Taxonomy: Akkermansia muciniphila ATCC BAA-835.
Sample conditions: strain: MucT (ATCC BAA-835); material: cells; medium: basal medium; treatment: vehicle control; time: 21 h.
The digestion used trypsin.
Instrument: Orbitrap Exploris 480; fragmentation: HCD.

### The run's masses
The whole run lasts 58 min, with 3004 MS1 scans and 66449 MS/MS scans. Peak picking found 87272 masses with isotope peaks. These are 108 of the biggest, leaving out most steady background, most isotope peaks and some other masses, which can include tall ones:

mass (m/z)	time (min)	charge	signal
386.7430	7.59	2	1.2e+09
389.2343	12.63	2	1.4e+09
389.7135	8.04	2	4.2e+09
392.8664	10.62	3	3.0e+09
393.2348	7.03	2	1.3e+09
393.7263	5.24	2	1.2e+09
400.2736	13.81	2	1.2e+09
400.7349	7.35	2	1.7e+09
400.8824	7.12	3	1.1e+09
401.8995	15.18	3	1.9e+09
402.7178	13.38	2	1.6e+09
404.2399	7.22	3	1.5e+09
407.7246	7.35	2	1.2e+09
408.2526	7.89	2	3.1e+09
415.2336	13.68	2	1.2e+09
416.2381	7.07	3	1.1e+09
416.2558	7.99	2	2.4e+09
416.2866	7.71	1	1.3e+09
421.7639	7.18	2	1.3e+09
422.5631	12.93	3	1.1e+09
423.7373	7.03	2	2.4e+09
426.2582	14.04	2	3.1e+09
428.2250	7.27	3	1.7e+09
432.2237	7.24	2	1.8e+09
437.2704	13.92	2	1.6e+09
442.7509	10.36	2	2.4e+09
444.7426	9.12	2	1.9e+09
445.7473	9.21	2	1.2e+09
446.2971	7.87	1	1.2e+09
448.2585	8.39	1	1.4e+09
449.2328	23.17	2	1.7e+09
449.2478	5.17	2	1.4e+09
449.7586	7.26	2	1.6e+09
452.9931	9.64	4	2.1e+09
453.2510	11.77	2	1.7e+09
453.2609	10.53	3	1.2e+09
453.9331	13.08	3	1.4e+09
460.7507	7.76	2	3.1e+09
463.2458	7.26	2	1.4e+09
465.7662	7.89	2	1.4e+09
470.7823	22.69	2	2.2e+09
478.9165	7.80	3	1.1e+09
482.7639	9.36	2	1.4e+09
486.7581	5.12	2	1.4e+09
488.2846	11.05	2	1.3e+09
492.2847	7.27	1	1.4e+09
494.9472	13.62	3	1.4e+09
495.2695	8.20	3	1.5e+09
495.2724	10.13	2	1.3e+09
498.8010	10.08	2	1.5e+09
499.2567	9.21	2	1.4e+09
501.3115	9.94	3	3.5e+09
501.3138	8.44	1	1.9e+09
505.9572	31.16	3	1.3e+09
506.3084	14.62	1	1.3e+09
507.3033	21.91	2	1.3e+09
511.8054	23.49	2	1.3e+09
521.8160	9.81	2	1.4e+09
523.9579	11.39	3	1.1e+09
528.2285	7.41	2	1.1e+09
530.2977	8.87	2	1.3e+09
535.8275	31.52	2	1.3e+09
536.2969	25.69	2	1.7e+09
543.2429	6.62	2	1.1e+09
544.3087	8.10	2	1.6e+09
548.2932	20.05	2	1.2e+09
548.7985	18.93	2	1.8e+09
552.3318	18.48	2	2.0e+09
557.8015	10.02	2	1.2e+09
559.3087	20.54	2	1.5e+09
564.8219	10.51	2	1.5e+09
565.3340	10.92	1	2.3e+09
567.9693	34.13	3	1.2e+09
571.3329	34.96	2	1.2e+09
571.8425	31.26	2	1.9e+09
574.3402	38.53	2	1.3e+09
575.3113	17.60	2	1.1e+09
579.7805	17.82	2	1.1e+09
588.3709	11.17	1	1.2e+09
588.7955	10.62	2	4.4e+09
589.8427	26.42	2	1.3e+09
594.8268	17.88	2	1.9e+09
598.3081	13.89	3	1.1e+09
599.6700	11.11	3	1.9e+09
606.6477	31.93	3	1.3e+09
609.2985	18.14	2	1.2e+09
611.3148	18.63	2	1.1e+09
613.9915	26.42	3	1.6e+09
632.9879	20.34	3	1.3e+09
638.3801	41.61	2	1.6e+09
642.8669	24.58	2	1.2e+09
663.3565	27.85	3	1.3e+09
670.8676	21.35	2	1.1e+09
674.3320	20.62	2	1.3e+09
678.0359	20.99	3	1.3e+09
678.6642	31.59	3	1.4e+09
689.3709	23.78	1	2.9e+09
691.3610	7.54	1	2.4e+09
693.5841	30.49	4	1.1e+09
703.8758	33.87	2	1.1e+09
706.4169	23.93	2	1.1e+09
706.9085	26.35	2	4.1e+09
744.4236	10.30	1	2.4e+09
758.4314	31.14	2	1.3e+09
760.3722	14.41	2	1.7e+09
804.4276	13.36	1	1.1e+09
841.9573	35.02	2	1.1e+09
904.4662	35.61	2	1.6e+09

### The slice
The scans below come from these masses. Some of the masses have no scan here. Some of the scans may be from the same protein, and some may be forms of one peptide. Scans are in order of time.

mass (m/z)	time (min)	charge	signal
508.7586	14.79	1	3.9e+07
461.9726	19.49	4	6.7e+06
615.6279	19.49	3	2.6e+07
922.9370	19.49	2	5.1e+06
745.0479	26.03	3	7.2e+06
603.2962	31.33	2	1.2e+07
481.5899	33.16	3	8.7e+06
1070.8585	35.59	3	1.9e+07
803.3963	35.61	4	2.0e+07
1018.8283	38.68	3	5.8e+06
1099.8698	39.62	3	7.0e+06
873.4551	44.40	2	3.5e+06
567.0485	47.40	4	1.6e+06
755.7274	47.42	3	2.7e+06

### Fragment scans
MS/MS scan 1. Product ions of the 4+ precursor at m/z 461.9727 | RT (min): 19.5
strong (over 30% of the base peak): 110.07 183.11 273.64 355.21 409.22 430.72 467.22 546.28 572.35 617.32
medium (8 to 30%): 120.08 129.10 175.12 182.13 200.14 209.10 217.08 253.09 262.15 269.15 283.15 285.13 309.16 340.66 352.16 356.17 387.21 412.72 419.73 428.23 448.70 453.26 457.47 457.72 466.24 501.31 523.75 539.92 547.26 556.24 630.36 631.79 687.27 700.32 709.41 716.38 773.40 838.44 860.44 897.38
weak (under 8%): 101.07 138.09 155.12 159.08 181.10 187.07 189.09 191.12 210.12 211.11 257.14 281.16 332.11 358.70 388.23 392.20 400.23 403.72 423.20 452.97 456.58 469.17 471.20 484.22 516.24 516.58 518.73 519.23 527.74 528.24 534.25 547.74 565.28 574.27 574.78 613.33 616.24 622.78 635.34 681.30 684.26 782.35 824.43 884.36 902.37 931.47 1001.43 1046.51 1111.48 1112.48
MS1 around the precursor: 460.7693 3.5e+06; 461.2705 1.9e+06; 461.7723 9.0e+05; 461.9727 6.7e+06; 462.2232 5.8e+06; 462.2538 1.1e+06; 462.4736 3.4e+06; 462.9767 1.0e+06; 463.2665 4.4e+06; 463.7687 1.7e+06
What it could be:
  QVAFHDTDASGVAHFSR | firm, 99%
Protein: Thioesterase superfamily protein (Amuc_0310, B2UMU6)
Peak identities: 175.12 is y1, 262.15 is y2, 409.22 is y3, 546.28 is y4, 273.64 is y4^2, 617.32 is y5, 309.16 is y5^2, 716.38 is y6, 358.70 is y6^2, 773.40 is y7, 387.21 is y7^2, 860.44 is y8, 430.72 is y8^2, 931.47 is y9, 466.24 is y9^2, 523.75 is y10^2, 631.79 is y12^2, 700.32 is y13^2, 467.22 is y13^3, 516.24 is y14^3, 539.92 is y15^3, 392.20 is y3-NH3, 622.78 is y12-H2O^2, 210.12 is b2-H2O, 211.11 is b2-NH3, 281.16 is b3-H2O, 428.23 is b4-H2O, 565.28 is b5-H2O, 283.15 is b5-H2O^2, 681.30 is b6-NH3, 340.66 is b6-H2O^2, 782.35 is b7-NH3, 897.38 is b8-NH3, 448.70 is b8-H2O^2, 484.22 is b9-H2O^2, 527.74 is b10-H2O^2, 1111.48 is b11-H2O, 556.24 is b11-H2O^2, 101.07 is a1, 200.14 is a2, 457.47 is precursor-H2O^4, 457.72 is precursor-NH3^4, 159.08 is int AS, 187.07 is int DA, 189.09 is int DT-CO, 209.10 is int AH, 217.08 is int DT, 253.09 is int HD, 257.14 is int FH-CO, 285.13 is int FH, 332.11 is int DTD, 356.17 is int AFH, 469.17 is int HDTD, 110.07 is imm(H), 120.08 is imm(F), 516.58 is y14^3 13C, 1112.48 is b11-H2O 13C

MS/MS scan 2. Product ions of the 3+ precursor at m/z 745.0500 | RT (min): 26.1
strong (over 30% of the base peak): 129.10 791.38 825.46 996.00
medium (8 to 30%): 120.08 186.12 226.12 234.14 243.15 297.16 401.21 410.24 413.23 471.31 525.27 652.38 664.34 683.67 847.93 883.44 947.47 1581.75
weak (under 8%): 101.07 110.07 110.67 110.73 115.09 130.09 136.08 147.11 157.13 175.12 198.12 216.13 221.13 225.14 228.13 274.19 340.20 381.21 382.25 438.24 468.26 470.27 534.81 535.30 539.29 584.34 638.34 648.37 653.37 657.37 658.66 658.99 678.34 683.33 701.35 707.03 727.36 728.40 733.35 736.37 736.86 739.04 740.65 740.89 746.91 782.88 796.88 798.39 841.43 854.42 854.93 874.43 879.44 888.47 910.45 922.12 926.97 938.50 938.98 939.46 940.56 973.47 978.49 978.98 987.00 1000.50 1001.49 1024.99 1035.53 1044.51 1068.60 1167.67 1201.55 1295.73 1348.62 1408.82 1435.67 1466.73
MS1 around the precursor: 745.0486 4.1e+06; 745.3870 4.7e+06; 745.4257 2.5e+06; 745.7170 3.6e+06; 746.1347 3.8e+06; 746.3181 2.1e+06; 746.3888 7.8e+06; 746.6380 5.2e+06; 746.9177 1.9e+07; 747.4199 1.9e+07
What it could be:
  GGKPQAIPESERECLISGFSK | firm, 99%
Protein: Thioesterase superfamily protein (Amuc_0310, B2UMU6)
Peak identities: 147.11 is y1, 234.14 is y2, 381.21 is y3, 438.24 is y4, 525.27 is y5, 638.34 is y6, 678.34 is y12^2, 1581.75 is y14, 791.38 is y14^2, 847.93 is y15^2, 883.44 is y16^2, 947.47 is y17^2, 996.00 is y18^2, 664.34 is y18^3, 707.03 is y19^3, 243.15 is b3, 340.20 is b4, 468.26 is b5, 539.29 is b6, 652.38 is b7, 798.39 is b15^2, 854.93 is b16^2, 926.97 is b18^2, 1000.50 is b19^2, 129.10 is y1-H2O, 130.09 is y1-NH3, 216.13 is y2-H2O, 782.88 is y14-NH3^2, 874.43 is y16-H2O^2, 987.00 is y18-H2O^2, 225.14 is b3-H2O, 226.12 is b3-NH3, 739.04 is precursor-H2O^3, 186.12 is int GK, 297.16 is int PQA, 410.24 is int PQAI, 101.07 is imm(Q), 120.08 is imm(F)
Apparently also in the isolation window: KKDNLNLIEVQIPAADPAKR (3+), giving 175.12 is y1, 471.31 is y4, 657.37 is y6, 728.40 is y7, 825.46 is y8, 1068.60 is b9, 1167.67 is b10, 1295.73 is b11, 1408.82 is b12

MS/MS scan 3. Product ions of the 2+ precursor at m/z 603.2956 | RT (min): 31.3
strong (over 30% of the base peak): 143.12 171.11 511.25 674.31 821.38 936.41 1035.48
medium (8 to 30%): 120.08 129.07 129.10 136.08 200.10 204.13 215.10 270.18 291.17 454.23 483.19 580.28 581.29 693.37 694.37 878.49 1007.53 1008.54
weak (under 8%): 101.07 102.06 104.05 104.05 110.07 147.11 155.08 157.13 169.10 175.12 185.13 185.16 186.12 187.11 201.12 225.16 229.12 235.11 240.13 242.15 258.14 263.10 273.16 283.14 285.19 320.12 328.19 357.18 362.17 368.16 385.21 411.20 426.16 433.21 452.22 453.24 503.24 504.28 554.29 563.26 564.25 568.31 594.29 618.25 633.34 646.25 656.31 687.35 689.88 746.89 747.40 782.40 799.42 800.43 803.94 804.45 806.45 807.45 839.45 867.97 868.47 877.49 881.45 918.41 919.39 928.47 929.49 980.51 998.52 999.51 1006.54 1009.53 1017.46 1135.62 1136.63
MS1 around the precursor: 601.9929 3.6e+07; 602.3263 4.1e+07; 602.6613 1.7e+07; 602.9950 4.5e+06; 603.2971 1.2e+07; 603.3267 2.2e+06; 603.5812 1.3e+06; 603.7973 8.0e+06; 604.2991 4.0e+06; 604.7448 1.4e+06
What it could be:
  GLVDFYGYSGK | fair, 75%
  GIVDFYGYSGK | speculative, 20%
The sequence fits with Ile and with Leu.
Protein: Thiol:disulfide interchange protein-like protein (Amuc_0343, B2UMX6)
Peak identities for the leading candidate: 147.11 is y1, 204.13 is y2, 291.17 is y3, 454.23 is y4, 511.25 is y5, 674.31 is y6, 821.38 is y7, 411.20 is y7^2, 936.41 is y8, 1035.48 is y9, 171.11 is b2, 270.18 is b3, 385.21 is b4, 129.10 is y1-H2O, 186.12 is y2-H2O, 187.11 is y2-NH3, 273.16 is y3-H2O, 656.31 is y6-H2O, 918.41 is y8-H2O, 1017.46 is y9-H2O, 143.12 is a2, 594.29 is precursor-H2O^2, 215.10 is int VD, 235.11 is int DF-CO, 263.10 is int DF, 328.19 is int LVD, 362.17 is int VDF, 368.16 is int FYG, 426.16 is int DFY, 483.19 is int DFYG, 120.08 is imm(F), 136.08 is imm(Y)
Apparently also in the isolation window: AGALDLEKEAILQNYR (3+), giving 129.07 is b2, 175.12 is y1, 200.10 is b3, 452.22 is y3, 580.28 is y4, 693.37 is y5, 806.45 is y6, 877.49 is y7, 998.52 is b10, 1006.54 is y8

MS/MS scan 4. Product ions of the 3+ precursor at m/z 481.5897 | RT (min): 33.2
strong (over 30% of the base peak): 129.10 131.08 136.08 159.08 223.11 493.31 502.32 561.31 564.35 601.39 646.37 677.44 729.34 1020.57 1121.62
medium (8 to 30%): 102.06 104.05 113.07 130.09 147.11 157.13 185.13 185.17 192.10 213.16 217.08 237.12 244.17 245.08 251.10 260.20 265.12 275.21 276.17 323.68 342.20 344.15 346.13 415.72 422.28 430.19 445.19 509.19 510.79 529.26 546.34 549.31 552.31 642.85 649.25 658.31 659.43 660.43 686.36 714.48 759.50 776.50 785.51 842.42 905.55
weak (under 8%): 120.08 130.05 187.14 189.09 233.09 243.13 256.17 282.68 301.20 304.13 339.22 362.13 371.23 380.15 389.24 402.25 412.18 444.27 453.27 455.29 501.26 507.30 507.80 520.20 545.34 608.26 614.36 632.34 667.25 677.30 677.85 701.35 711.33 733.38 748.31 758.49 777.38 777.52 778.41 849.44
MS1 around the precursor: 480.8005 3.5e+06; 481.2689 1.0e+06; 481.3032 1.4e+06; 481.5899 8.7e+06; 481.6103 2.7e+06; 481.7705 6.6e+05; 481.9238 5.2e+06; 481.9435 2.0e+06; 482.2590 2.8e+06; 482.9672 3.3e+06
What it could be:
  ASYTDEVLAAFKK | firm, 99%
Protein: Thiol:disulfide interchange protein-like protein (Amuc_0343, B2UMX6)
Peak identities: 147.11 is y1, 275.21 is y2, 422.28 is y3, 493.31 is y4, 564.35 is y5, 282.68 is y5^2, 677.44 is y6, 339.22 is y6^2, 776.50 is y7, 905.55 is y8, 453.27 is y8^2, 1020.57 is y9, 510.79 is y9^2, 1121.62 is y10, 561.31 is y10^2, 642.85 is y11^2, 686.36 is y12^2, 159.08 is b2, 667.25 is b6, 129.10 is y1-H2O, 130.09 is y1-NH3, 444.27 is y8-H2O^2, 552.31 is y10-H2O^2, 677.85 is y12-NH3^2, 304.13 is b3-H2O, 520.20 is b5-H2O, 649.25 is b6-H2O, 748.31 is b7-H2O, 131.08 is a2, 157.13 is int LA-CO, 185.13 is int LA, 185.17 is int VL-CO, 189.09 is int TD-CO, 213.16 is int VL, 217.08 is int TD, 223.11 is int SY-CO, 233.09 is int SY-H2O, 237.12 is int YT-CO, 245.08 is int DE, 251.10 is int SY, 256.17 is int LAA, 265.12 is int YT, 276.17 is int FK, 342.20 is int EVL, 344.15 is int DEV, 346.13 is int TDE, 362.13 is int YTD-H2O, 380.15 is int YTD, 445.19 is int TDEV, 509.19 is int YTDE, 102.06 is imm(E), 120.08 is imm(F), 136.08 is imm(Y)

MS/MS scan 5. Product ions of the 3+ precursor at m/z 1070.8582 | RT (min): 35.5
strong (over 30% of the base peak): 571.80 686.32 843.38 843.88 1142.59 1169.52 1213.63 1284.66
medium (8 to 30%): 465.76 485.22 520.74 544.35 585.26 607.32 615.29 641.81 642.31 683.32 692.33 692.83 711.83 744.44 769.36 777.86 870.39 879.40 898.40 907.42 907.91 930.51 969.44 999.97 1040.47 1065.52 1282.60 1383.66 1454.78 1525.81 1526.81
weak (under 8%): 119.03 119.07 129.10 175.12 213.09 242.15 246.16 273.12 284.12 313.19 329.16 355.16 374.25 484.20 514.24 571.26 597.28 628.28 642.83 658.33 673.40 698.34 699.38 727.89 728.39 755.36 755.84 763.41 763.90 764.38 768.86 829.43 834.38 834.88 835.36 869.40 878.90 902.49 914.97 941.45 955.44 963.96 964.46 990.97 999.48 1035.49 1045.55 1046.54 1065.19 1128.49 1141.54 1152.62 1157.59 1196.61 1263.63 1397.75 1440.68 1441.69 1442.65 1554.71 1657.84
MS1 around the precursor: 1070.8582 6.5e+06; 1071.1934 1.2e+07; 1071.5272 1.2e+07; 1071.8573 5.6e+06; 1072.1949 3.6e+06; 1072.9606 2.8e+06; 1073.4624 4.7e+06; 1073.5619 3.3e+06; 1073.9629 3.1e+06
What it could be:
  RGDGQTAPDAAELTGNMAGLAAPDWAEGLKAR | firm, 99%
Protein: Thiol:disulfide interchange protein-like protein (Amuc_0343, B2UMX6)
Peak identities: 175.12 is y1, 246.16 is y2, 374.25 is y3, 544.35 is y5, 673.40 is y6, 744.44 is y7, 930.51 is y8, 465.76 is y8^2, 1045.55 is y9, 1142.59 is y10, 571.80 is y10^2, 1213.63 is y11, 607.32 is y11^2, 1284.66 is y12, 642.83 is y12^2, 1397.75 is y13, 699.38 is y13^2, 1454.78 is y14, 727.89 is y14^2, 1525.81 is y15, 763.41 is y15^2, 1441.69 is y29^2, 329.16 is b3, 514.24 is b5, 615.29 is b6, 686.32 is b7, 898.40 is b9, 969.44 is b10, 485.22 is b10^2, 1040.47 is b11, 520.74 is b11^2, 1169.52 is b12, 585.26 is b12^2, 1282.60 is b13, 641.81 is b13^2, 1383.66 is b14, 692.33 is b14^2, 1440.68 is b15, 1554.71 is b16, 777.86 is b16^2, 843.38 is b17^2, 878.90 is b18^2, 907.42 is b19^2, 963.96 is b20^2, 999.48 is b21^2, 1196.61 is y11-NH3, 597.28 is b6-H2O, 683.32 is b14-H2O^2, 711.83 is b15-H2O^2, 768.86 is b16-H2O^2, 769.36 is b16-NH3^2, 834.38 is b17-H2O^2, 834.88 is b17-NH3^2, 870.39 is b18-NH3^2, 955.44 is b20-NH3^2, 990.97 is b21-NH3^2, 658.33 is a7, 941.45 is a10, 1065.19 is precursor-NH3^3, 213.09 is int PD, 242.15 is int AGL, 273.12 is int TGN, 284.12 is int APD, 313.19 is int AGLA, 355.16 is int APDA, 484.20 is int PDAAE, 642.31 is b13^2 13C, 692.83 is b14^2 13C, 728.39 is y14^2 13C, 843.88 is b17^2 13C, 879.40 is b18^2 13C, 907.91 is b19^2 13C, 964.46 is b20^2 13C, 999.97 is b21^2 13C, 1065.52 is precursor-NH3^3 13C, 1526.81 is y15 13C

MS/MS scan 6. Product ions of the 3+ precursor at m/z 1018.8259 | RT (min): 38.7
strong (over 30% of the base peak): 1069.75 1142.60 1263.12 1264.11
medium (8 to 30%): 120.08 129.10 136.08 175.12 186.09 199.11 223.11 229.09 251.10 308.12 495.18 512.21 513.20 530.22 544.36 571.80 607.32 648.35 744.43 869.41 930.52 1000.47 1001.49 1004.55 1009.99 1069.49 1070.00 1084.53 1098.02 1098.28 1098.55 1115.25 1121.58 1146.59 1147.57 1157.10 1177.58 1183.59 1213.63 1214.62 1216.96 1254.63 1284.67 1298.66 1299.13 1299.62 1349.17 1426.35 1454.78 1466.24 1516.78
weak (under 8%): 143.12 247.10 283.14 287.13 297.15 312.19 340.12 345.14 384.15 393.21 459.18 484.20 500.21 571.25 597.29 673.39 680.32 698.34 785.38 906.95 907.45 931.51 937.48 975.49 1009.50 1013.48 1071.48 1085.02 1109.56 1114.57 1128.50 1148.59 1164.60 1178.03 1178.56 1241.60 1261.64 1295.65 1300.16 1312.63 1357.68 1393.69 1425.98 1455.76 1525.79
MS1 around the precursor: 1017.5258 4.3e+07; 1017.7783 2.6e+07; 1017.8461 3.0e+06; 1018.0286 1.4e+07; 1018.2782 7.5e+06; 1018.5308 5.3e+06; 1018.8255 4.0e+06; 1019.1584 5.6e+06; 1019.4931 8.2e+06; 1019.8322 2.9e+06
Compared with scan 5, this peptide measures about 156.10 Da lighter. Shared peaks include scan 5's y8, y10, y10^2, y11, y11^2, y12, y14 and y15. Moved by the same mass: that scan's b6 to 459.18 (b5 here), b7 to 530.22 (b6 here).
What it could be:
  GDGQTAPDAAELTGNMAGLAAPDWAEGLKAR | firm, 99%
Protein: Thiol:disulfide interchange protein-like protein (Amuc_0343, B2UMX6)
Peak identities: 175.12 is y1, 544.36 is y5, 673.39 is y6, 744.43 is y7, 930.52 is y8, 1142.60 is y10, 571.80 is y10^2, 1213.63 is y11, 607.32 is y11^2, 1284.67 is y12, 1454.78 is y14, 1525.79 is y15, 1121.58 is y22^2, 1157.10 is y23^2, 1214.62 is y24^2, 1263.12 is y25^2, 1298.66 is y26^2, 1349.17 is y27^2, 459.18 is b5, 530.22 is b6, 1148.59 is y23-NH3^2, 1254.63 is y25-NH3^2, 340.12 is b4-H2O, 512.21 is b6-H2O, 513.20 is b6-NH3, 287.13 is int GQT, 484.20 is int PDAAE, 597.29 is int PDAAEL

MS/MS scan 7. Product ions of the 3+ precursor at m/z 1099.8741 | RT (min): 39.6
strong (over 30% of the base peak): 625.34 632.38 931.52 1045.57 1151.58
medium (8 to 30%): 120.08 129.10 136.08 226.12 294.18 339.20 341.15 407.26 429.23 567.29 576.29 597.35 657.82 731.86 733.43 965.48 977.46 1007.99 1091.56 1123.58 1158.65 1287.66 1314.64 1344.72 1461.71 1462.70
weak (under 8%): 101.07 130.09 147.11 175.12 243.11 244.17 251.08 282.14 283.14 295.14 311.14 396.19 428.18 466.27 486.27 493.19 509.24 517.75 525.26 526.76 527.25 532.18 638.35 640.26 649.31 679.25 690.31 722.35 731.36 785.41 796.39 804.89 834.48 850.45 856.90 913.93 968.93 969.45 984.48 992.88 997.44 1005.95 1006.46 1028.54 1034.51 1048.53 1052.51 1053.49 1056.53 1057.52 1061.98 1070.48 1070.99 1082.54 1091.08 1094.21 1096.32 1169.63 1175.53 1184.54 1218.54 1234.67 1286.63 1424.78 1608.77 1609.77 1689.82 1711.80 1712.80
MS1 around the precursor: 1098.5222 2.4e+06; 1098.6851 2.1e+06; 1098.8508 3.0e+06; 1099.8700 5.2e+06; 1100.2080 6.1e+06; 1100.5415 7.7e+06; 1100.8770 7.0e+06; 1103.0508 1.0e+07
What it could be:
  TNGRPVPQDSVYFFCNQGEINPTTPQIFK | firm, 99%
Protein: Thiol:disulfide interchange protein-like protein (Amuc_0343, B2UMX6)
Peak identities: 147.11 is y1, 294.18 is y2, 407.26 is y3, 632.38 is y5, 733.43 is y6, 834.48 is y7, 931.52 is y8, 466.27 is y8^2, 1045.57 is y9, 1158.65 is y10, 1344.72 is y12, 1689.82 is y15, 625.34 is b6, 850.45 is b8, 965.48 is b9, 1052.51 is b10, 526.76 is b10^2, 1151.58 is b11, 576.29 is b11^2, 1314.64 is b12, 657.82 is b12^2, 1461.71 is b13, 731.36 is b13^2, 1608.77 is b14, 804.89 is b14^2, 1711.80 is b15, 977.46 is b17^2, 1005.95 is b18^2, 1070.48 is b19^2, 129.10 is y1-H2O, 130.09 is y1-NH3, 1028.54 is y9-NH3, 1034.51 is b10-H2O, 517.75 is b10-H2O^2, 567.29 is b11-H2O^2, 649.31 is b12-NH3^2, 722.35 is b13-H2O^2, 796.39 is b14-NH3^2, 968.93 is b17-NH3^2, 997.44 is b18-NH3^2, 1061.98 is b19-NH3^2, 1175.53 is b21-NH3^2, 597.35 is a6, 1123.58 is a11, 226.12 is int PQ, 243.11 is int NQ, 251.08 is int FC, 283.14 is int YF-CO, 295.14 is int FF, 311.14 is int YF, 339.20 is int PQI, 341.15 is int PQD, 428.18 is int PQDS, 486.27 is int PQIF, 638.35 is int PTTPQI, 690.31 is int PQDSVY, 101.07 is imm(Q), 120.08 is imm(F), 136.08 is imm(Y), 731.86 is b13^2 13C, 1070.99 is b19^2 13C, 1609.77 is b14 13C, 1712.80 is b15 13C

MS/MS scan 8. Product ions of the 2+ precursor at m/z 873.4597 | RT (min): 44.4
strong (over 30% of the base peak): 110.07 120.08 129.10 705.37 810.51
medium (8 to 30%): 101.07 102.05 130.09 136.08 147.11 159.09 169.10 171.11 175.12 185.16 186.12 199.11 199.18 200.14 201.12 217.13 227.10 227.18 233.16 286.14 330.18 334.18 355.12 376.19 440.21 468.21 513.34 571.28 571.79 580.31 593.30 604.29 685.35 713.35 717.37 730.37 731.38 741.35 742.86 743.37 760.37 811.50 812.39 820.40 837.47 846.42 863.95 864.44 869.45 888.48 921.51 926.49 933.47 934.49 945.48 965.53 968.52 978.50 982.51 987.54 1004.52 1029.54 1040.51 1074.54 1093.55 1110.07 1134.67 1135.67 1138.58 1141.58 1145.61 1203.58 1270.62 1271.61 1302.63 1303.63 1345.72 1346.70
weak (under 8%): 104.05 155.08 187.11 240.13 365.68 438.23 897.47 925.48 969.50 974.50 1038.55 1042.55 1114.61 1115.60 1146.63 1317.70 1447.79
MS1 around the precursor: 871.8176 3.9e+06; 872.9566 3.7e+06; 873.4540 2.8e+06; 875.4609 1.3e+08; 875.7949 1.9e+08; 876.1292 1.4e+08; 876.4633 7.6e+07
What it could be:
  LLCLVEEVEHEYLR via the M+1 peak | good, 90%
Protein: Thioesterase superfamily protein (Amuc_0310, B2UMU6)
Peak identities: 175.12 is y1, 580.31 is y4, 717.37 is y5, 846.42 is y6, 945.48 is y7, 1074.54 is y8, 1203.58 is y9, 1302.63 is y10, 227.18 is b2, 330.18 is b3, 199.18 is a2, 863.95 is precursor-H2O^2, 864.44 is precursor-NH3^2, 102.05 is imm(E), 110.07 is imm(H), 136.08 is imm(Y), 1303.63 is y10 13C

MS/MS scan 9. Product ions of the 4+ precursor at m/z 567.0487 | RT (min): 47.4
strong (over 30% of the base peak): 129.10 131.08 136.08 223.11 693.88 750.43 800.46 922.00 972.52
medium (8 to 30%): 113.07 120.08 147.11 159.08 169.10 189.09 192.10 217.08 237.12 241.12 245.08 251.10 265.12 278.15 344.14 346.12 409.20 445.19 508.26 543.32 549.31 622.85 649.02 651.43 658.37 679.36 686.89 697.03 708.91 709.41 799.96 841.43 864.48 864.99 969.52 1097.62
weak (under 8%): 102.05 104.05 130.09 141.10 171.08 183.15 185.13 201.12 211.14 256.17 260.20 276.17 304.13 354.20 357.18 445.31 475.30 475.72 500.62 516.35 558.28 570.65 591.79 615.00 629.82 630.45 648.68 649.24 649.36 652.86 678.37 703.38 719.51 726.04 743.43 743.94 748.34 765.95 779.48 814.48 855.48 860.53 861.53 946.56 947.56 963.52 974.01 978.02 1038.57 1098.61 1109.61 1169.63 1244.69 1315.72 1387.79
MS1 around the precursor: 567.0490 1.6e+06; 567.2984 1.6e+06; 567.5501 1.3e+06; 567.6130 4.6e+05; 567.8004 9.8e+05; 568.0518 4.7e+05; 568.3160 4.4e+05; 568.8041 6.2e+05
Relative to scan 4, the neutral mass is about 822.42 Da heavier. Recurring here: that scan's b2 and y1. Shifted by that mass, divided by the ion's charge: scan 4's y2 to 1097.62 (y9 here), y3 to 1244.69 (y10 here), y4 to 1315.72 (y11 here), y5^2 to 693.88 (y12^2 here), y6^2 to 750.43 (y13^2 here).
What it could be:
  ASYTDEVLAAFKKYGIVMMK | firm, 99%
Protein: Thiol:disulfide interchange protein-like protein (Amuc_0343, B2UMX6)
Peak identities: 147.11 is y1, 278.15 is y2, 409.20 is y3, 508.26 is y4, 678.37 is y6, 841.43 is y7, 969.52 is y8, 1097.62 is y9, 549.31 is y9^2, 1244.69 is y10, 622.85 is y10^2, 1315.72 is y11, 658.37 is y11^2, 693.88 is y12^2, 750.43 is y13^2, 500.62 is y13^3, 799.96 is y14^2, 864.48 is y15^2, 922.00 is y16^2, 615.00 is y16^3, 972.52 is y17^2, 648.68 is y17^3, 159.08 is b2, 129.10 is y1-H2O, 130.09 is y1-NH3, 855.48 is y15-H2O^2, 963.52 is y17-H2O^2, 304.13 is b3-H2O, 649.24 is b6-H2O, 131.08 is a2, 185.13 is int LA, 189.09 is int TD-CO, 217.08 is int TD, 223.11 is int SY-CO, 237.12 is int YT-CO, 245.08 is int DE, 251.10 is int SY, 256.17 is int LAA, 265.12 is int YT, 276.17 is int FK, 344.14 is int DEV, 346.12 is int TDE, 445.19 is int TDEV, 475.30 is int AFKK, 102.05 is imm(E), 104.05 is imm(M), 120.08 is imm(F), 136.08 is imm(Y), 649.02 is y17^3 13C, 800.46 is y14^2 13C, 864.99 is y15^2 13C

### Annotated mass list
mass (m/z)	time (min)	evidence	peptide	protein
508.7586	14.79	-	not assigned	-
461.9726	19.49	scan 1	QVAFHDTDASGVAHFSR	Thioesterase superfamily protein (B2UMU6)
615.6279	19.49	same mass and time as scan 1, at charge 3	QVAFHDTDASGVAHFSR	Thioesterase superfamily protein (B2UMU6)
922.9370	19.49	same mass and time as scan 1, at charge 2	QVAFHDTDASGVAHFSR	Thioesterase superfamily protein (B2UMU6)
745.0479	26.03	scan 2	GGKPQAIPESERECLISGFSK	Thioesterase superfamily protein (B2UMU6)
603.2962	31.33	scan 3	GLVDFYGYSGK (I or L uncertain)	Thiol:disulfide interchange protein-like protein (B2UMX6)
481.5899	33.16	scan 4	ASYTDEVLAAFKK	Thiol:disulfide interchange protein-like protein (B2UMX6)
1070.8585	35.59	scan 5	RGDGQTAPDAAELTGNMAGLAAPDWAEGLKAR	Thiol:disulfide interchange protein-like protein (B2UMX6)
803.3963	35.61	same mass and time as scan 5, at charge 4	RGDGQTAPDAAELTGNMAGLAAPDWAEGLKAR	Thiol:disulfide interchange protein-like protein (B2UMX6)
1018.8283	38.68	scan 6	GDGQTAPDAAELTGNMAGLAAPDWAEGLKAR	Thiol:disulfide interchange protein-like protein (B2UMX6)
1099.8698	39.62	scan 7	TNGRPVPQDSVYFFCNQGEINPTTPQIFK	Thiol:disulfide interchange protein-like protein (B2UMX6)
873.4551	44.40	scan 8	LLCLVEEVEHEYLR via the M+1 peak	Thioesterase superfamily protein (B2UMU6)
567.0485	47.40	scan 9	ASYTDEVLAAFKKYGIVMMK	Thiol:disulfide interchange protein-like protein (B2UMX6)
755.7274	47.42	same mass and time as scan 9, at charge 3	ASYTDEVLAAFKKYGIVMMK	Thiol:disulfide interchange protein-like protein (B2UMX6)

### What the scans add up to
- Scans 1, 2 and 8: 3 peptides of Thioesterase superfamily protein (Amuc_0310, B2UMU6). These scans cover residues 8-38 and 110-130 of its 136 residues.
- Scans 3, 4, 5, 6, 7 and 9: 6 peptides of Thiol:disulfide interchange protein-like protein (Amuc_0343, B2UMX6). These scans cover residues 116-126, 172-203, 217-245 and 701-720 of its 776 residues.